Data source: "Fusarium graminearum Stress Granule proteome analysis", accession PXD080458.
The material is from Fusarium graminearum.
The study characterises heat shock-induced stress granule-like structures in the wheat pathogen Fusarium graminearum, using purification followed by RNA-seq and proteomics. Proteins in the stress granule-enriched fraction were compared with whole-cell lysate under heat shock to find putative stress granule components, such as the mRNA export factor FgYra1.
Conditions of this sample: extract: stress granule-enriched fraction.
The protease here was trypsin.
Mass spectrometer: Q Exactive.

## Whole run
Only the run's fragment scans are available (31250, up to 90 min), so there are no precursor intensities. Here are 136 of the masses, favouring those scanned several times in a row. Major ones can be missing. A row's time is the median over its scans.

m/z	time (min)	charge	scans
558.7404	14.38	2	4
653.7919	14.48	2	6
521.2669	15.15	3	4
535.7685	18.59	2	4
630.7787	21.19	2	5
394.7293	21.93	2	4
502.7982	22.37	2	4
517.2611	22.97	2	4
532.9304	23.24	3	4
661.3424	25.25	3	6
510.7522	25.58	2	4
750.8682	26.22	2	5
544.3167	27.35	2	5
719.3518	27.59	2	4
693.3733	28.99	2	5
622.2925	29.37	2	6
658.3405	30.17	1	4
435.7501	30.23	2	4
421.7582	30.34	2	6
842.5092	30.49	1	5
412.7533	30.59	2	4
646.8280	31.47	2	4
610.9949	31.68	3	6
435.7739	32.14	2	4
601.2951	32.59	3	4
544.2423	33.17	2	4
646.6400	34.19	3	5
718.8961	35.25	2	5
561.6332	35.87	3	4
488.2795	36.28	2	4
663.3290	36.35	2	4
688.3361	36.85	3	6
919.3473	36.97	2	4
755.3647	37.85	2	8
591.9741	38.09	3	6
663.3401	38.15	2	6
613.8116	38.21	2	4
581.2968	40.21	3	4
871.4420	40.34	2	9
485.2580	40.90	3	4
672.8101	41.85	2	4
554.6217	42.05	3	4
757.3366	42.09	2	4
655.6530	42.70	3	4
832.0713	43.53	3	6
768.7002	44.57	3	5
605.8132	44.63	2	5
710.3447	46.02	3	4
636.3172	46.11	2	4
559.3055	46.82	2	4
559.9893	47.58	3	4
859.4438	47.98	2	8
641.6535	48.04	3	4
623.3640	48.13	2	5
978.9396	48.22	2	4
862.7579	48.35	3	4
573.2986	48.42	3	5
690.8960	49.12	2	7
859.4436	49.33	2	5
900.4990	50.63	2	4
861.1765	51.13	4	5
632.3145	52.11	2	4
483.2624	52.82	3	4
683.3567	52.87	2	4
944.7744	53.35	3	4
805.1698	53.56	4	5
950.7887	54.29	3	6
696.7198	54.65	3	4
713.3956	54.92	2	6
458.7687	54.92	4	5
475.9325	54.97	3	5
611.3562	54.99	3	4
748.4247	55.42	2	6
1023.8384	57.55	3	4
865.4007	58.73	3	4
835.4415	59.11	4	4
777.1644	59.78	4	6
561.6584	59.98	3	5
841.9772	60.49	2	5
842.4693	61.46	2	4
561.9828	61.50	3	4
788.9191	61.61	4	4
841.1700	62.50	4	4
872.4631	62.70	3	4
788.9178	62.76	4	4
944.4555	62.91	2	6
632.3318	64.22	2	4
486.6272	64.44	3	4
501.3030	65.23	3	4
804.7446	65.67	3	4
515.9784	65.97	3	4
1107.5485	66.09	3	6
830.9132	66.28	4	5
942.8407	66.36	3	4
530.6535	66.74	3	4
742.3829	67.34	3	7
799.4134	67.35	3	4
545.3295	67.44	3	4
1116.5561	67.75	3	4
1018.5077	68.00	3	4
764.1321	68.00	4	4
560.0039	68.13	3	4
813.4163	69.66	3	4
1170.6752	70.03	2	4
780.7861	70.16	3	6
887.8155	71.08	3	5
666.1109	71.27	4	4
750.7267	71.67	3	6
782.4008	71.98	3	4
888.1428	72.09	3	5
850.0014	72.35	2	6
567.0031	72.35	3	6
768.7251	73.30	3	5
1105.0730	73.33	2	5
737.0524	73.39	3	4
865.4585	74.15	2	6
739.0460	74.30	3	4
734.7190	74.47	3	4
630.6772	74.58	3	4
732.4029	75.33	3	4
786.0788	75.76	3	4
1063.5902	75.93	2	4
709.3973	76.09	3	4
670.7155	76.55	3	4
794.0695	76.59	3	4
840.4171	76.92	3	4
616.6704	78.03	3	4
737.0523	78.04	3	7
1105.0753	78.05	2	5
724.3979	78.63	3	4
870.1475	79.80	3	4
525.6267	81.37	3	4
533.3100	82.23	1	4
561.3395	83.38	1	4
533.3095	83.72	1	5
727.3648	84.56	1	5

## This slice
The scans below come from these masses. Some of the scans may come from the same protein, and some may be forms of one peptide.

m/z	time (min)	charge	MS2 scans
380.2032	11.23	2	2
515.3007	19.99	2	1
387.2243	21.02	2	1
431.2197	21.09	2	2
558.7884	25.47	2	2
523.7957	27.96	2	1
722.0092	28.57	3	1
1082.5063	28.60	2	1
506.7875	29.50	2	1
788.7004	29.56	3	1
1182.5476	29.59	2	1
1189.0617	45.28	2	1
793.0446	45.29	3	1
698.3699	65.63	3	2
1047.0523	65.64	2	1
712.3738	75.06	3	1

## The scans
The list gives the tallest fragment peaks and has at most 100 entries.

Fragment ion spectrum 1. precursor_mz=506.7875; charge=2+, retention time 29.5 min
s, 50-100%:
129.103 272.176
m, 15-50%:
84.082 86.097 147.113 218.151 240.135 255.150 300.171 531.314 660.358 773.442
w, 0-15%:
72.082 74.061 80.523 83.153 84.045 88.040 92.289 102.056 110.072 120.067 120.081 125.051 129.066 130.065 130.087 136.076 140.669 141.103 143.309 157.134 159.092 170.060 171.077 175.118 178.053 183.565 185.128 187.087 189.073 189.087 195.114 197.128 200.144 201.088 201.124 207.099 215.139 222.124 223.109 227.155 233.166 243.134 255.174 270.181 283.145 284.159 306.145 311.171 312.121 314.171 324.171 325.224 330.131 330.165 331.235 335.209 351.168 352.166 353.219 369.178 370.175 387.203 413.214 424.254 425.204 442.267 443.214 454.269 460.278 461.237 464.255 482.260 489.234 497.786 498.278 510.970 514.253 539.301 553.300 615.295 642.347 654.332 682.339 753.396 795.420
Match: [-17.0265]-QKIEAELAK (prob. 0.99)
Fragment matches:
147.113 → y1
218.151 → y2
331.235 → y3
460.278 → y4
531.314 → y5
660.358 → y6
773.442 → y7
240.135 → b2
353.219 → b3
482.260 → b4
553.300 → b5
682.339 → b6
795.420 → b7
129.103 → y1-18
130.087 → y1-17
201.124 → y2-17
442.267 → y4-18
642.347 → y6-18
222.124 → b2-18
223.109 → b2-17
335.209 → b3-18
464.255 → b4-18
84.045 → a1
325.224 → a3
454.269 → a4
497.786 → p-18^2+
498.278 → p-17^2+
312.121 → internal EAE-18
314.171 → internal IEA
330.131 → internal EAE
443.214 → internal IEAE
84.082 → imm K-17
86.097 → imm L/I
102.056 → imm E

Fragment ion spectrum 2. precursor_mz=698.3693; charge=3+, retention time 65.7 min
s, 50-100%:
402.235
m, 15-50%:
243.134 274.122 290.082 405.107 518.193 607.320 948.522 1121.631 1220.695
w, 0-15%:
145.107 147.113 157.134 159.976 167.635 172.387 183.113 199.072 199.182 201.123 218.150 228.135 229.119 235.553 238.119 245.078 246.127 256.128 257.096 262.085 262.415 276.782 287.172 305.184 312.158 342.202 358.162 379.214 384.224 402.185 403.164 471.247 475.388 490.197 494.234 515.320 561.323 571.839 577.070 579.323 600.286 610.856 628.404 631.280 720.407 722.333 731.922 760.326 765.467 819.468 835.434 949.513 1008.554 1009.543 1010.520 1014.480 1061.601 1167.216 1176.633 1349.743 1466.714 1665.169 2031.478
Match: IC[+57.0215]EDILEVLDQHLIPSAK (prob. 0.99)
Fragment matches:
147.113 → y1
218.150 → y2
305.184 → y3
402.235 → y4
515.320 → y5
628.404 → y6
765.467 → y7
1008.554 → y9
1121.631 → y10
561.323 → y10^2+
1220.695 → y11
610.856 → y11^2+
1349.743 → y12
731.922 → y13^2+
274.122 → b2
403.164 → b3
518.193 → b4
631.280 → b5
201.123 → y2-17
287.172 → y3-18
384.224 → y4-18
246.127 → a2
490.197 → a4
229.119 → internal DI
238.119 → internal PSA-18
243.134 → internal LE
245.078 → internal ED
256.128 → internal PSA
262.085 → internal C[+57.0215]E-28
290.082 → internal C[+57.0215]E
342.202 → internal DIL
358.162 → internal EDI
405.107 → internal C[+57.0215]ED
471.247 → internal EDIL
494.234 → internal LDQH

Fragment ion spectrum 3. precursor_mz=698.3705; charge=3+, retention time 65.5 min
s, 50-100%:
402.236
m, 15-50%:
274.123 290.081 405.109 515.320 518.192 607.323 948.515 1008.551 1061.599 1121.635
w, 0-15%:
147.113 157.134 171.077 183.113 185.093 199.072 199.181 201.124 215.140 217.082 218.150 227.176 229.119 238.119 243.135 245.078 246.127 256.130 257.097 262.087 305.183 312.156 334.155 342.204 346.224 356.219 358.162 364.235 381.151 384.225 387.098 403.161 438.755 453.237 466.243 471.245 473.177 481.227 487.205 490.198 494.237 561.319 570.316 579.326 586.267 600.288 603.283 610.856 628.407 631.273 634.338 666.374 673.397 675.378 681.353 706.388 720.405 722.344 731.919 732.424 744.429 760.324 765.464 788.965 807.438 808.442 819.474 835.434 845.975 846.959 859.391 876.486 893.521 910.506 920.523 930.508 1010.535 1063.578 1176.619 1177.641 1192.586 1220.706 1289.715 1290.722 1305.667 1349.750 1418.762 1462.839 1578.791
The same precursor as scan 2 and at about the same time. Recurring here: that scan's y7, y9, y10, y10^2+, y11, y11^2+, y12 and y13^2+.
Match: IC[+57.0215]EDILEVLDQHLIPSAK (prob. 0.99)
Fragment matches:
147.113 → y1
218.150 → y2
305.183 → y3
402.236 → y4
515.320 → y5
628.407 → y6
765.464 → y7
893.521 → y8
1008.551 → y9
1121.635 → y10
561.319 → y10^2+
1220.706 → y11
610.856 → y11^2+
1349.750 → y12
675.378 → y12^2+
1462.839 → y13
731.919 → y13^2+
845.975 → y15^2+
274.123 → b2
518.192 → b4
631.273 → b5
1578.791 → b13
201.124 → y2-17
384.225 → y4-18
438.755 → y8-17^2+
666.374 → y12-18^2+
246.127 → a2
490.198 → a4
603.283 → a5
185.093 → internal PS
199.181 → internal IL-28
215.140 → internal LE-28
217.082 → internal ED-28
227.176 → internal IL
229.119 → internal DI
238.119 → internal PSA-18
243.135 → internal LE
245.078 → internal ED
256.130 → internal PSA
262.087 → internal C[+57.0215]E-28
290.081 → internal C[+57.0215]E
342.204 → internal DIL
356.219 → internal ILE
358.162 → internal EDI
364.235 → internal HLI
381.151 → internal DQH
387.098 → internal C[+57.0215]ED-18
405.109 → internal C[+57.0215]ED
471.245 → internal EDIL
494.237 → internal LDQH
732.424 → y13^2+ iso1

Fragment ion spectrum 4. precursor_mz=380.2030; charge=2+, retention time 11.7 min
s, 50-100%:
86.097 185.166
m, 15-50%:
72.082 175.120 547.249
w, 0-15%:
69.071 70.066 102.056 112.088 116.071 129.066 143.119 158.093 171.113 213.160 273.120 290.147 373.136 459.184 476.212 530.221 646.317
Match: IVAGEDR (prob. 0.99)
Fragment matches:
175.120 → y1
290.147 → y2
476.212 → y4
547.249 → y5
646.317 → y6
213.160 → b2
158.093 → y1-17
273.120 → y2-17
459.184 → y4-17
530.221 → y5-17
185.166 → a2
129.066 → internal AG
143.119 → internal VA-28
171.113 → internal VA
373.136 → internal AGED
72.082 → imm V
86.097 → imm L/I
102.056 → imm E
112.088 → imm R-17

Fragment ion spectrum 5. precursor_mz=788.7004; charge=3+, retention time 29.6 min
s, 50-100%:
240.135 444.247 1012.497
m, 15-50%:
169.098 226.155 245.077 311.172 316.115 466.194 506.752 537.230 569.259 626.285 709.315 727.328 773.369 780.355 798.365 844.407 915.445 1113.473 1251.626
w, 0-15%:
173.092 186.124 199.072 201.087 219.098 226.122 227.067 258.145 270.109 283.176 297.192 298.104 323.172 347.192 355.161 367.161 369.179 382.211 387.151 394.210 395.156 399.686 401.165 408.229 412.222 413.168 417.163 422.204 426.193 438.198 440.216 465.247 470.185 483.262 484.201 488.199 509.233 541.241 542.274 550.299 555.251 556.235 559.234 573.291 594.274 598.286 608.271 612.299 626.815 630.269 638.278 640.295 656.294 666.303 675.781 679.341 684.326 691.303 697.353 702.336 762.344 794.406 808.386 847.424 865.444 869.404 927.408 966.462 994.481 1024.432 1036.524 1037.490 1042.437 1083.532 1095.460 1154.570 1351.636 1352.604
Match: EDAPAAATAEDAPAAPAAAEEPKAE (prob. 0.99)
Fragment matches:
219.098 → y2
347.192 → y3
444.247 → y4
573.291 → y5
702.336 → y6
773.369 → y7
844.407 → y8
915.445 → y9
1012.497 → y10
506.752 → y10^2+
1083.532 → y11
542.274 → y11^2+
1154.570 → y12
1251.626 → y13
245.077 → b2
316.115 → b3
413.168 → b4
484.201 → b5
626.285 → b7
727.328 → b8
798.365 → b9
927.408 → b10
1042.437 → b11
1113.473 → b12
1352.604 → b15
201.087 → y2-18
684.326 → y6-18
994.481 → y10-18
227.067 → b2-18
298.104 → b3-18
395.156 → b4-18
466.194 → b5-18
537.230 → b6-18
608.271 → b7-18
709.315 → b8-18
780.355 → b9-18
1024.432 → b11-18
1095.460 → b12-18
598.286 → a7
169.098 → internal AP
173.092 → internal AT
226.155 → internal PK
240.135 → internal APA
297.192 → internal PKA
311.172 → internal APAA
355.161 → internal DAPA
387.151 → internal AEDA
401.165 → internal AAEE
412.222 → internal PAAAT
417.163 → internal TAED
440.216 → internal PAAAE
569.259 → internal PAAAEE

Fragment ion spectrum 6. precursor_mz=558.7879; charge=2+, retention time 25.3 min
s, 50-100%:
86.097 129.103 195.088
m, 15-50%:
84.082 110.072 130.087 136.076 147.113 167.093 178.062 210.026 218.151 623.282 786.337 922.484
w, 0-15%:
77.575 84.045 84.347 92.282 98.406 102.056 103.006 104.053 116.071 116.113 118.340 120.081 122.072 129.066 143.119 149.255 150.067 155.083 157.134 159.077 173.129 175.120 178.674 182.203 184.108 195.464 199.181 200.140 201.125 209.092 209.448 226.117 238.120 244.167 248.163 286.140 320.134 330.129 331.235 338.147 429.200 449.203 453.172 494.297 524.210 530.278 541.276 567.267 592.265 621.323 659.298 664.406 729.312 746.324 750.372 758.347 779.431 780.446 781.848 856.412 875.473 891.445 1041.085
Match: GHE[+14.0157]DAVYLAK (prob. 0.90)
Fragment matches:
147.113 → y1
218.151 → y2
331.235 → y3
494.297 → y4
664.406 → y6
779.431 → y7
922.484 → y8
530.278 → y9^2+
195.088 → b2
338.147 → b3
453.172 → b4
524.210 → b5
623.282 → b6
786.337 → b7
129.103 → y1-18
130.087 → y1-17
200.140 → y2-18
201.125 → y2-17
320.134 → b3-18
167.093 → a2
758.347 → a7
286.140 → internal DAV
330.129 → internal E[+14.0157]DA
429.200 → internal E[+14.0157]DAV
449.203 → internal DAVY
84.082 → imm K-17
86.097 → imm L/I
110.072 → imm H
136.076 → imm Y

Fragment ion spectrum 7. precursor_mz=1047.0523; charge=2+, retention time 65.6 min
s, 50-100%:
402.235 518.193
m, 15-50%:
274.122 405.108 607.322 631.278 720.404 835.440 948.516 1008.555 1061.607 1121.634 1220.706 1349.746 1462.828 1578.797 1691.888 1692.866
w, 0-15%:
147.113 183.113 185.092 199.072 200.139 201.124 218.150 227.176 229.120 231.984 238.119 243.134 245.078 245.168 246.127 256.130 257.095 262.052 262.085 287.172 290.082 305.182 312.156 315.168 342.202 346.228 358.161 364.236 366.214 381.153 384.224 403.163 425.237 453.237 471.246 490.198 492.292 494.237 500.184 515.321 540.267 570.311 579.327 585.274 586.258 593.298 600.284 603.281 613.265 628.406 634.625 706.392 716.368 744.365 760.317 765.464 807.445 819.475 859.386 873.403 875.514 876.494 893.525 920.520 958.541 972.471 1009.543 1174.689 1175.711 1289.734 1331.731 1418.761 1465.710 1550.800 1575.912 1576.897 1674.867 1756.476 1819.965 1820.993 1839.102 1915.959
Same neutral mass as scan 3, in a different charge state and at about the same time. Recurring here: that scan's y6, y7, y8, y9, y10, y11, y12 and y13.
Match: IC[+57.0215]EDILEVLDQHLIPSAK (prob. 0.99)
Fragment matches:
147.113 → y1
218.150 → y2
305.182 → y3
402.235 → y4
515.321 → y5
628.406 → y6
765.464 → y7
893.525 → y8
1008.555 → y9
1121.634 → y10
1220.706 → y11
1349.746 → y12
1462.828 → y13
1575.912 → y14
1819.965 → y16
274.122 → b2
403.163 → b3
518.193 → b4
631.278 → b5
744.365 → b6
873.403 → b7
972.471 → b8
1465.710 → b12
1578.797 → b13
1691.888 → b14
200.139 → y2-18
201.124 → y2-17
287.172 → y3-18
384.224 → y4-18
875.514 → y8-18
876.494 → y8-17
1331.731 → y12-18
500.184 → b4-18
613.265 → b5-18
1674.867 → b14-17
246.127 → a2
490.198 → a4
603.281 → a5
716.368 → a6
1550.800 → a13
185.092 → internal PS
227.176 → internal IL
229.120 → internal DI
238.119 → internal PSA-18
243.134 → internal LE
245.078 → internal ED
256.130 → internal PSA
262.085 → internal C[+57.0215]E-28
290.082 → internal C[+57.0215]E
342.202 → internal DIL
358.161 → internal EDI
364.236 → internal HLI
381.153 → internal DQH
405.108 → internal C[+57.0215]ED
471.246 → internal EDIL
492.292 → internal QHLI
494.237 → internal LDQH

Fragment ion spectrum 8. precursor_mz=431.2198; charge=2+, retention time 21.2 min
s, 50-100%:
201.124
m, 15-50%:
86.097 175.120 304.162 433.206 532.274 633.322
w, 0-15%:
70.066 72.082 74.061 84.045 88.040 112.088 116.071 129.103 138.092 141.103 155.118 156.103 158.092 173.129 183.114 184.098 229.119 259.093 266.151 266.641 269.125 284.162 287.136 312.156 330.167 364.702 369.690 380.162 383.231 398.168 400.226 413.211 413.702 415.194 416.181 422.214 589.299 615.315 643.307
Match: DLTVEER (prob. 0.99)
Fragment matches:
175.120 → y1
304.162 → y2
433.206 → y3
532.274 → y4
266.641 → y4^2+
633.322 → y5
229.119 → b2
330.167 → b3
158.092 → y1-17
287.136 → y2-17
415.194 → y3-18
416.181 → y3-17
615.315 → y5-18
364.702 → y6-18^2+
312.156 → b3-18
88.040 → a1
201.124 → a2
422.214 → p-18^2+
259.093 → internal EE
72.082 → imm V
74.061 → imm T
84.045 → imm E-18
86.097 → imm L/I
112.088 → imm R-17

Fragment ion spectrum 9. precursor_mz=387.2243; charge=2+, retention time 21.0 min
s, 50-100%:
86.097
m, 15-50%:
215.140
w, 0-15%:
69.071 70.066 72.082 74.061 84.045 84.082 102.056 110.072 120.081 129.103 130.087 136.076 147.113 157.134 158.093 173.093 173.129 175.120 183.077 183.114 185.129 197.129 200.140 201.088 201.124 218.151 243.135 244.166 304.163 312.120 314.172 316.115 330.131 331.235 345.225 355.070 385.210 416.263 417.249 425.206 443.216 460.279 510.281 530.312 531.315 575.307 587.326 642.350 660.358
Against scan 1, this peptide measures about 239.13 Da lighter. Recurring here: that scan's y1, y2, y3, y4, y5 and y6. Moved by the same mass: that scan's b4 to 243.135 (b2 here), b5 to 314.172 (b3 here), b6 to 443.216 (b4 here).
Match: IEAELAK (prob. 0.99)
Fragment matches:
147.113 → y1
218.151 → y2
331.235 → y3
460.279 → y4
531.315 → y5
660.358 → y6
243.135 → b2
314.172 → b3
443.216 → b4
129.103 → y1-18
130.087 → y1-17
200.140 → y2-18
201.124 → y2-17
642.350 → y6-18
425.206 → b4-18
215.140 → a2
157.134 → internal LA-28
173.093 → internal EA-28
183.077 → internal EA-18
185.129 → internal LA
201.088 → internal EA
312.120 → internal EAE-18
330.131 → internal EAE
385.210 → internal AELA
84.045 → imm E-18
84.082 → imm K-17
86.097 → imm L/I
102.056 → imm E

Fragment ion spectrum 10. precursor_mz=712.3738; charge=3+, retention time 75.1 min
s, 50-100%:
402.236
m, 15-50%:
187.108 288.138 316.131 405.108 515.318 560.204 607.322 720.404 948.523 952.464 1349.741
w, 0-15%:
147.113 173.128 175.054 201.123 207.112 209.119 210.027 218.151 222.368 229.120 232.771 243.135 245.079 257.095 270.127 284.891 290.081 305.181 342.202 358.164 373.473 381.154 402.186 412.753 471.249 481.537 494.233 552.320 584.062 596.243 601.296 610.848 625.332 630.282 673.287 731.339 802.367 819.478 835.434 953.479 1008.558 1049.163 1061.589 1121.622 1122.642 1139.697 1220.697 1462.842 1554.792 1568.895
Relative to scan 7, the neutral mass is about 42.01 Da heavier. The peaks in common include scan 7's y3, y4, y5, y9, y10, y11, y12 and y13. Shifted by that mass: that scan's b2 to 316.131, b4 to 560.204, b5 to 673.287.
Match: [+42.0106]-IC[+57.0215]EDILEVLDQHLIPSAK (prob. 0.90)
Fragment matches:
147.113 → y1
218.151 → y2
305.181 → y3
402.236 → y4
515.318 → y5
1008.558 → y9
1121.622 → y10
1220.697 → y11
610.848 → y11^2+
1349.741 → y12
1462.842 → y13
316.131 → b2
560.204 → b4
673.287 → b5
201.123 → y2-17
552.320 → y10-18^2+
288.138 → a2
229.120 → internal DI
243.135 → internal LE
245.079 → internal ED
290.081 → internal C[+57.0215]E
342.202 → internal DIL
381.154 → internal DQH
405.108 → internal C[+57.0215]ED
494.233 → internal LDQH

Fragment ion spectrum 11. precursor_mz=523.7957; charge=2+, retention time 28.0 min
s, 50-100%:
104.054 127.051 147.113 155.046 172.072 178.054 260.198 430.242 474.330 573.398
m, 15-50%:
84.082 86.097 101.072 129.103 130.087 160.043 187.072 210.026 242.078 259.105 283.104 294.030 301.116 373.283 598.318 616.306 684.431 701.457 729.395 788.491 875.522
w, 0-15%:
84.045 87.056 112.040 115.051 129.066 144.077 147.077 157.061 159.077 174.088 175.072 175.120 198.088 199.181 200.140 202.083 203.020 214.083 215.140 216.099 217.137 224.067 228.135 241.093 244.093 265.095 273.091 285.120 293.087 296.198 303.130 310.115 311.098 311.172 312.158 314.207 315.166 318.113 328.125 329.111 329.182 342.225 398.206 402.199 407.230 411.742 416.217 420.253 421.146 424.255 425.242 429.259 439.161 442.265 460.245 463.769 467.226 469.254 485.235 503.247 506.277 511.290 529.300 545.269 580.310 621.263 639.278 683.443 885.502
Match: GNSSQVTLIK (prob. 0.99)
Fragment matches:
147.113 → y1
260.198 → y2
373.283 → y3
474.330 → y4
573.398 → y5
701.457 → y6
788.491 → y7
875.522 → y8
172.072 → b2
259.105 → b3
129.103 → y1-18
130.087 → y1-17
683.443 → y6-18
684.431 → y6-17
342.225 → y6-18^2+
429.259 → y8-18^2+
155.046 → b2-17
241.093 → b3-18
242.078 → b3-17
328.125 → b4-18
329.111 → b4-17
144.077 → a2
147.077 → internal SS-28
157.061 → internal SS-18
174.088 → internal NS-28
175.072 → internal SS
198.088 → internal SQ-18
200.140 → internal QV-28
202.083 → internal NS
215.140 → internal TL
216.099 → internal SQ
228.135 → internal QV
285.120 → internal SSQ-18
296.198 → internal VTL-18
303.130 → internal SSQ
311.172 → internal QVT-18
314.207 → internal VTL
315.166 → internal SQV
329.182 → internal QVT
402.199 → internal SSQV
416.217 → internal SQVT
442.265 → internal QVTL
84.045 → imm Q-17
84.082 → imm K-17
86.097 → imm L/I
87.056 → imm N
101.072 → imm Q

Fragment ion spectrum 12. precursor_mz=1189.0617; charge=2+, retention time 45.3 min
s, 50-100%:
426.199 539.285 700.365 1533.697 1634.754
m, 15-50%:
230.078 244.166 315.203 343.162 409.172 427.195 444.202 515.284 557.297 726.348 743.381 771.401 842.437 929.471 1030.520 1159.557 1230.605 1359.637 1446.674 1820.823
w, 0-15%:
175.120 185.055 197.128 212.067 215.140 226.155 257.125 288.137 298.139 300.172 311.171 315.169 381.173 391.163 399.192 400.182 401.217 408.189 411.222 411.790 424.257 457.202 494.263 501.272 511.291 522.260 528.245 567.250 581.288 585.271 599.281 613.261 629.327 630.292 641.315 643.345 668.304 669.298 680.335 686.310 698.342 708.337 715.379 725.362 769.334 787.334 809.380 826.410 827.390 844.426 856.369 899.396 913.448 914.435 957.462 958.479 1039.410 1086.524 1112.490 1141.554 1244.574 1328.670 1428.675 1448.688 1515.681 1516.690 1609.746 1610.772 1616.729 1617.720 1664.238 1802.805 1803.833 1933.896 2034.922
Match: DNLTLWTSSEAETSAAGQAEAPK (prob. 0.99)
Fragment matches:
244.166 → y2
315.203 → y3
515.284 → y5
643.345 → y6
700.365 → y7
771.401 → y8
842.437 → y9
929.471 → y10
1030.520 → y11
1159.557 → y12
1230.605 → y13
1359.637 → y14
680.335 → y14^2+
1446.674 → y15
1533.697 → y16
1634.754 → y17
1820.823 → y18
230.078 → b2
343.162 → b3
444.202 → b4
557.297 → b5
743.381 → b6
844.426 → b7
1933.896 → b19
226.155 → y2-18
1141.554 → y12-18
1428.675 → y15-18
1515.681 → y16-18
1516.690 → y16-17
1616.729 → y17-18
1617.720 → y17-17
809.380 → y17-17^2+
1802.805 → y18-18
1803.833 → y18-17
212.067 → b2-18
426.199 → b4-18
539.285 → b5-18
725.362 → b6-18
726.348 → b6-17
826.410 → b7-18
827.390 → b7-17
913.448 → b8-18
914.435 → b8-17
315.169 → a3
715.379 → a6
197.128 → internal LT-18
215.140 → internal LT
257.125 → internal AGQ
288.137 → internal WT
298.139 → internal EAP
300.172 → internal LW
400.182 → internal QAEA
401.217 → internal TLW

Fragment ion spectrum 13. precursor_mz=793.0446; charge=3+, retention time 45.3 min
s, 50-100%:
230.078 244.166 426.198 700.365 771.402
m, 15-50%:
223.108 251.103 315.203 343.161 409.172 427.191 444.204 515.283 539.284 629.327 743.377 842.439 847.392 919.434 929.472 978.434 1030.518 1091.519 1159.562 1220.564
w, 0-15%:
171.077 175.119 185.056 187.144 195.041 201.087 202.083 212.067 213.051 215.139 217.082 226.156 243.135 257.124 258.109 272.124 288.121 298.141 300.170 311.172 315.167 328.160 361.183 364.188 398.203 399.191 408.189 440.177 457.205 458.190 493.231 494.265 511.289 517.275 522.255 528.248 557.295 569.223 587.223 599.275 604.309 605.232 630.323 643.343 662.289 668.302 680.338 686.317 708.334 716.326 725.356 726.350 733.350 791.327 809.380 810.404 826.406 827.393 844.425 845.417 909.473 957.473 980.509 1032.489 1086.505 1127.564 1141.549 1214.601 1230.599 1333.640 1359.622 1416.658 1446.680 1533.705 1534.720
The same neutral mass as scan 12, at another charge and at about the same time. Shared peaks include that scan's y8, y9, y10, y11, y12, y13, y15 and y16.
Match: DNLTLWTSSEAETSAAGQAEAPK (prob. 0.99)
Fragment matches:
244.166 → y2
315.203 → y3
515.283 → y5
643.343 → y6
700.365 → y7
771.402 → y8
842.439 → y9
929.472 → y10
1030.518 → y11
1159.562 → y12
1230.599 → y13
1446.680 → y15
1533.705 → y16
230.078 → b2
343.161 → b3
557.295 → b5
743.377 → b6
844.425 → b7
226.156 → y2-18
1141.549 → y12-18
212.067 → b2-18
213.051 → b2-17
426.198 → b4-18
539.284 → b5-18
726.350 → b6-17
826.406 → b7-18
827.393 → b7-17
202.083 → a2
315.167 → a3
187.144 → internal LT-28
201.087 → internal EA
215.139 → internal LT
217.082 → internal SE
257.124 → internal AGQ
272.124 → internal AEA
288.121 → internal SEA
298.141 → internal EAP
300.170 → internal LW
328.160 → internal AAGQ
1534.720 → y16 iso1

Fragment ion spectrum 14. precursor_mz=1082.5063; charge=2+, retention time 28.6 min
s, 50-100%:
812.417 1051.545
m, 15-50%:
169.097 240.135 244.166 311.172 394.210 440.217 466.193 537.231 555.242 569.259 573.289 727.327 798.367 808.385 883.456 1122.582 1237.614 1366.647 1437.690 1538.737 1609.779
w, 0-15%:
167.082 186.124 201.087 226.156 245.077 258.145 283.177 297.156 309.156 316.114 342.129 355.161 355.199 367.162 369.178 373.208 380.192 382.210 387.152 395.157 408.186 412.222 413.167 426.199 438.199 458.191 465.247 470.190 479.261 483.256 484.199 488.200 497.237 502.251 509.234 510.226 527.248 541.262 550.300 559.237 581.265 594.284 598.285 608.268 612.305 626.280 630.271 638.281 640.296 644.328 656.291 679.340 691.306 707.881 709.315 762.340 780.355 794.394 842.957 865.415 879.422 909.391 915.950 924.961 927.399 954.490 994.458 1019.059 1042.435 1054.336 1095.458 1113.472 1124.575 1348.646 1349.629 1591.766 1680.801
Against scan 5, the neutral mass is about 200.08 Da lighter. The peaks in common include scan 5's b3, b4, b7, b8, b9, b10, b11 and b12. Shifted by that mass: that scan's y4 to 244.166 (y2 here), y5 to 373.208 (y3 here), y6 to 502.251 (y4 here), y7 to 573.289 (y5 here), y8 to 644.328 (y6 here).
Match: EDAPAAATAEDAPAAPAAAEEPK (prob. 0.99)
Fragment matches:
244.166 → y2
373.208 → y3
502.251 → y4
573.289 → y5
644.328 → y6
812.417 → y8
883.456 → y9
954.490 → y10
1051.545 → y11
1122.582 → y12
1237.614 → y13
1366.647 → y14
1437.690 → y15
1538.737 → y16
1609.779 → y17
1680.801 → y18
924.961 → y20^2+
245.077 → b2
316.114 → b3
413.167 → b4
555.242 → b6
626.280 → b7
727.327 → b8
798.367 → b9
927.399 → b10
1042.435 → b11
1113.472 → b12
226.156 → y2-18
355.199 → y3-18
1348.646 → y14-18
1349.629 → y14-17
1591.766 → y17-18
915.950 → y20-18^2+
395.157 → b4-18
466.193 → b5-18
537.231 → b6-18
608.268 → b7-18
709.315 → b8-18
780.355 → b9-18
909.391 → b10-18
1095.458 → b12-18
527.248 → a6
598.285 → a7
169.097 → internal AP
201.087 → internal AE
240.135 → internal APA
311.172 → internal APAA
355.161 → internal DAPA
387.152 → internal AEDA
412.222 → internal PAAAT
440.217 → internal PAAAE
479.261 → internal PAAPAA
483.256 → internal PAAATA
569.259 → internal PAAAEE

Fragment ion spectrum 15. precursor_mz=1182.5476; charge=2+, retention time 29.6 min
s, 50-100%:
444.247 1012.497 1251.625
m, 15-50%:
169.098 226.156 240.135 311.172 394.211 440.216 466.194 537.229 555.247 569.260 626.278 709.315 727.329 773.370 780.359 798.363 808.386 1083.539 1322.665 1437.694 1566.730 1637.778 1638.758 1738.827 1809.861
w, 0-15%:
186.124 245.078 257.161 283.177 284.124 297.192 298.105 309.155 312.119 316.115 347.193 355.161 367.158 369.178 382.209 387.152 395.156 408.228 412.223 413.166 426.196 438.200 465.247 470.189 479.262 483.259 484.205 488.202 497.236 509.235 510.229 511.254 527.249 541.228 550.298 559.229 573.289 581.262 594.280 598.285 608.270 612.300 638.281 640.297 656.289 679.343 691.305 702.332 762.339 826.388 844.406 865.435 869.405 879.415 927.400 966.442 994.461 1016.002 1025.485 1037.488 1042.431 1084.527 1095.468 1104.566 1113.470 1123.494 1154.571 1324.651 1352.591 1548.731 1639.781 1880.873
The same neutral mass as scan 5, in a different charge state and at about the same time. Shared peaks include that scan's y5, y6, y7, y8, y10, y11, y12 and y13.
Match: EDAPAAATAEDAPAAPAAAEEPKAE (prob. 0.99)
Fragment matches:
347.193 → y3
444.247 → y4
573.289 → y5
702.332 → y6
773.370 → y7
844.406 → y8
1012.497 → y10
1083.539 → y11
1154.571 → y12
1251.625 → y13
1322.665 → y14
1437.694 → y15
1566.730 → y16
1637.778 → y17
1738.827 → y18
1809.861 → y19
1880.873 → y20
245.078 → b2
316.115 → b3
413.166 → b4
484.205 → b5
555.247 → b6
626.278 → b7
727.329 → b8
798.363 → b9
927.400 → b10
1042.431 → b11
1113.470 → b12
1352.591 → b15
826.388 → y8-18
1548.731 → y16-18
1016.002 → y22-18^2+
298.105 → b3-18
395.156 → b4-18
466.194 → b5-18
537.229 → b6-18
608.270 → b7-18
709.315 → b8-18
780.359 → b9-18
1095.468 → b12-18
527.249 → a6
598.285 → a7
169.098 → internal AP
226.156 → internal PK
240.135 → internal APA
284.124 → internal DAP
297.192 → internal PKA
311.172 → internal APAA
355.161 → internal DAPA
387.152 → internal AEDA
408.228 → internal PAAPA
412.223 → internal PAAAT
440.216 → internal PAAAE
479.262 → internal PAAPAA
483.259 → internal PAAATA
569.260 → internal PAAAEE

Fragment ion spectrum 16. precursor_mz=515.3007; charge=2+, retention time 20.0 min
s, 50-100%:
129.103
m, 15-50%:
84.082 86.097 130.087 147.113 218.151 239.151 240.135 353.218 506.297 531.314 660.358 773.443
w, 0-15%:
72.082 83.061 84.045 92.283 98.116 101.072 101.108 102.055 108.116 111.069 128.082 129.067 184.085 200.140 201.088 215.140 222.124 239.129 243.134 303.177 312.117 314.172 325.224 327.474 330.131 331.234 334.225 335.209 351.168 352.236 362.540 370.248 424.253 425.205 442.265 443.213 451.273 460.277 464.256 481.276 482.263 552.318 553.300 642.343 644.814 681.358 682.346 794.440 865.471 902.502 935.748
Against scan 1, this peptide measures about 17.03 Da heavier. Shared peaks include that scan's y1, y2, y3, y4, y5, y6 and y7. Moved by the same mass: that scan's b3 to 370.248.
Match: QKIEAELAK (prob. 0.99)
Fragment matches:
147.113 → y1
218.151 → y2
331.234 → y3
460.277 → y4
531.314 → y5
660.358 → y6
773.443 → y7
451.273 → y8^2+
370.248 → b3
129.103 → y1-18
130.087 → y1-17
200.140 → y2-18
442.265 → y4-18
642.343 → y6-18
239.151 → b2-18
240.135 → b2-17
352.236 → b3-18
353.218 → b3-17
481.276 → b4-18
482.263 → b4-17
552.318 → b5-18
553.300 → b5-17
681.358 → b6-18
682.346 → b6-17
794.440 → b7-18
101.072 → a1
506.297 → p-18^2+
201.088 → internal EA
215.140 → internal IE-28
243.134 → internal IE
312.117 → internal EAE-18
314.172 → internal IEA
330.131 → internal EAE
443.213 → internal IEAE
84.045 → imm E-18
84.082 → imm K-17
86.097 → imm L/I
101.108 → imm K
102.055 → imm E

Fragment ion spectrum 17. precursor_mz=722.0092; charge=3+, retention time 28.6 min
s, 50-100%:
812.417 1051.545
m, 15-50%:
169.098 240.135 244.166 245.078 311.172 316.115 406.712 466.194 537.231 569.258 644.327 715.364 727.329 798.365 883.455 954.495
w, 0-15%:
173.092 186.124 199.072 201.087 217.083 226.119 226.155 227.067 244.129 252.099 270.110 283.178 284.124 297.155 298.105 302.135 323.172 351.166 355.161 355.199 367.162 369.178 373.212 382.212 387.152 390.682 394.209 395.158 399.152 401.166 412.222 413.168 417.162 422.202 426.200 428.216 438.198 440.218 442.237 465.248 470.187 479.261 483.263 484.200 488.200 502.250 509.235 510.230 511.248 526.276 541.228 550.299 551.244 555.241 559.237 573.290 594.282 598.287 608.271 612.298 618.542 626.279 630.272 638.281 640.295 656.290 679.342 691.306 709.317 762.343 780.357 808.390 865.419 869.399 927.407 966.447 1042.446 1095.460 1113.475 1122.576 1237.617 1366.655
Same neutral mass as scan 14, at another charge and at about the same time. Recurring here: scan 14's y6, y8, y9, y10, y11, y12, y13 and y14.
Match: EDAPAAATAEDAPAAPAAAEEPK (prob. 0.99)
Fragment matches:
244.166 → y2
373.212 → y3
502.250 → y4
573.290 → y5
644.327 → y6
715.364 → y7
812.417 → y8
406.712 → y8^2+
883.455 → y9
954.495 → y10
1051.545 → y11
526.276 → y11^2+
1122.576 → y12
1237.617 → y13
1366.655 → y14
245.078 → b2
316.115 → b3
413.168 → b4
555.241 → b6
626.279 → b7
727.329 → b8
798.365 → b9
927.407 → b10
1113.475 → b12
226.155 → y2-18
355.199 → y3-18
227.067 → b2-18
298.105 → b3-18
395.158 → b4-18
466.194 → b5-18
537.231 → b6-18
608.271 → b7-18
709.317 → b8-18
780.357 → b9-18
1095.460 → b12-18
217.083 → a2
598.287 → a7
169.098 → internal AP
173.092 → internal AT
201.087 → internal AE
226.119 → internal AAT-18
240.135 → internal APA
244.129 → internal AAT
284.124 → internal DAP
302.135 → internal TAE
311.172 → internal APAA
355.161 → internal DAPA
387.152 → internal AEDA
401.166 → internal AAEE
412.222 → internal PAAAT
417.162 → internal TAED
440.218 → internal PAAAE
479.261 → internal PAAPAA
569.258 → internal PAAAEE

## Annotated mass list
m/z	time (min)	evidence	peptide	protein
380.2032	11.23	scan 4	IVAGEDR	Chromosome 4, complete genome (V6REE9)
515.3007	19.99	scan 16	QKIEAELAK	Chromosome 4, complete genome (V6REE9)
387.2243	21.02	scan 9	IEAELAK	Chromosome 4, complete genome (V6REE9)
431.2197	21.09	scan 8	DLTVEER	Chromosome 4, complete genome (V6REE9)
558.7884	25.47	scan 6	GHE[+14.0157]DAVYLAK	Chromosome 4, complete genome (V6REE9)
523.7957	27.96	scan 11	GNSSQVTLIK	Chromosome 4, complete genome (V6REE9)
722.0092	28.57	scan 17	EDAPAAATAEDAPAAPAAAEEPK	Chromosome 4, complete genome (V6REE9)
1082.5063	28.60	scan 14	EDAPAAATAEDAPAAPAAAEEPK	Chromosome 4, complete genome (V6REE9)
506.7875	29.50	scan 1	[-17.0265]-QKIEAELAK	Chromosome 4, complete genome (V6REE9)
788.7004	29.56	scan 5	EDAPAAATAEDAPAAPAAAEEPKAE	Chromosome 4, complete genome (V6REE9)
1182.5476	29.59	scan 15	EDAPAAATAEDAPAAPAAAEEPKAE	Chromosome 4, complete genome (V6REE9)
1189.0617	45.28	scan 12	DNLTLWTSSEAETSAAGQAEAPK	Chromosome 4, complete genome (V6REE9)
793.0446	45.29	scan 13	DNLTLWTSSEAETSAAGQAEAPK	Chromosome 4, complete genome (V6REE9)
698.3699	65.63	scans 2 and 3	IC[+57.0215]EDILEVLDQHLIPSAK	Chromosome 4, complete genome (V6REE9)
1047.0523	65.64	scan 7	IC[+57.0215]EDILEVLDQHLIPSAK	Chromosome 4, complete genome (V6REE9)
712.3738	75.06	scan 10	[+42.0106]-IC[+57.0215]EDILEVLDQHLIPSAK	Chromosome 4, complete genome (V6REE9)

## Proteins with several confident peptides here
- Scans 1, 2, 3, 4, 5, 6, 7, 8, 9, 10, 11, 12, 13, 14, 15, 16 and 17: 10 peptides of Chromosome 4, complete genome (FG06847.1, V6REE9, Gibberella zeae). These scans cover residues 2-11, 28-41, 73-82, 86-112 and 225-272 of its 272 residues.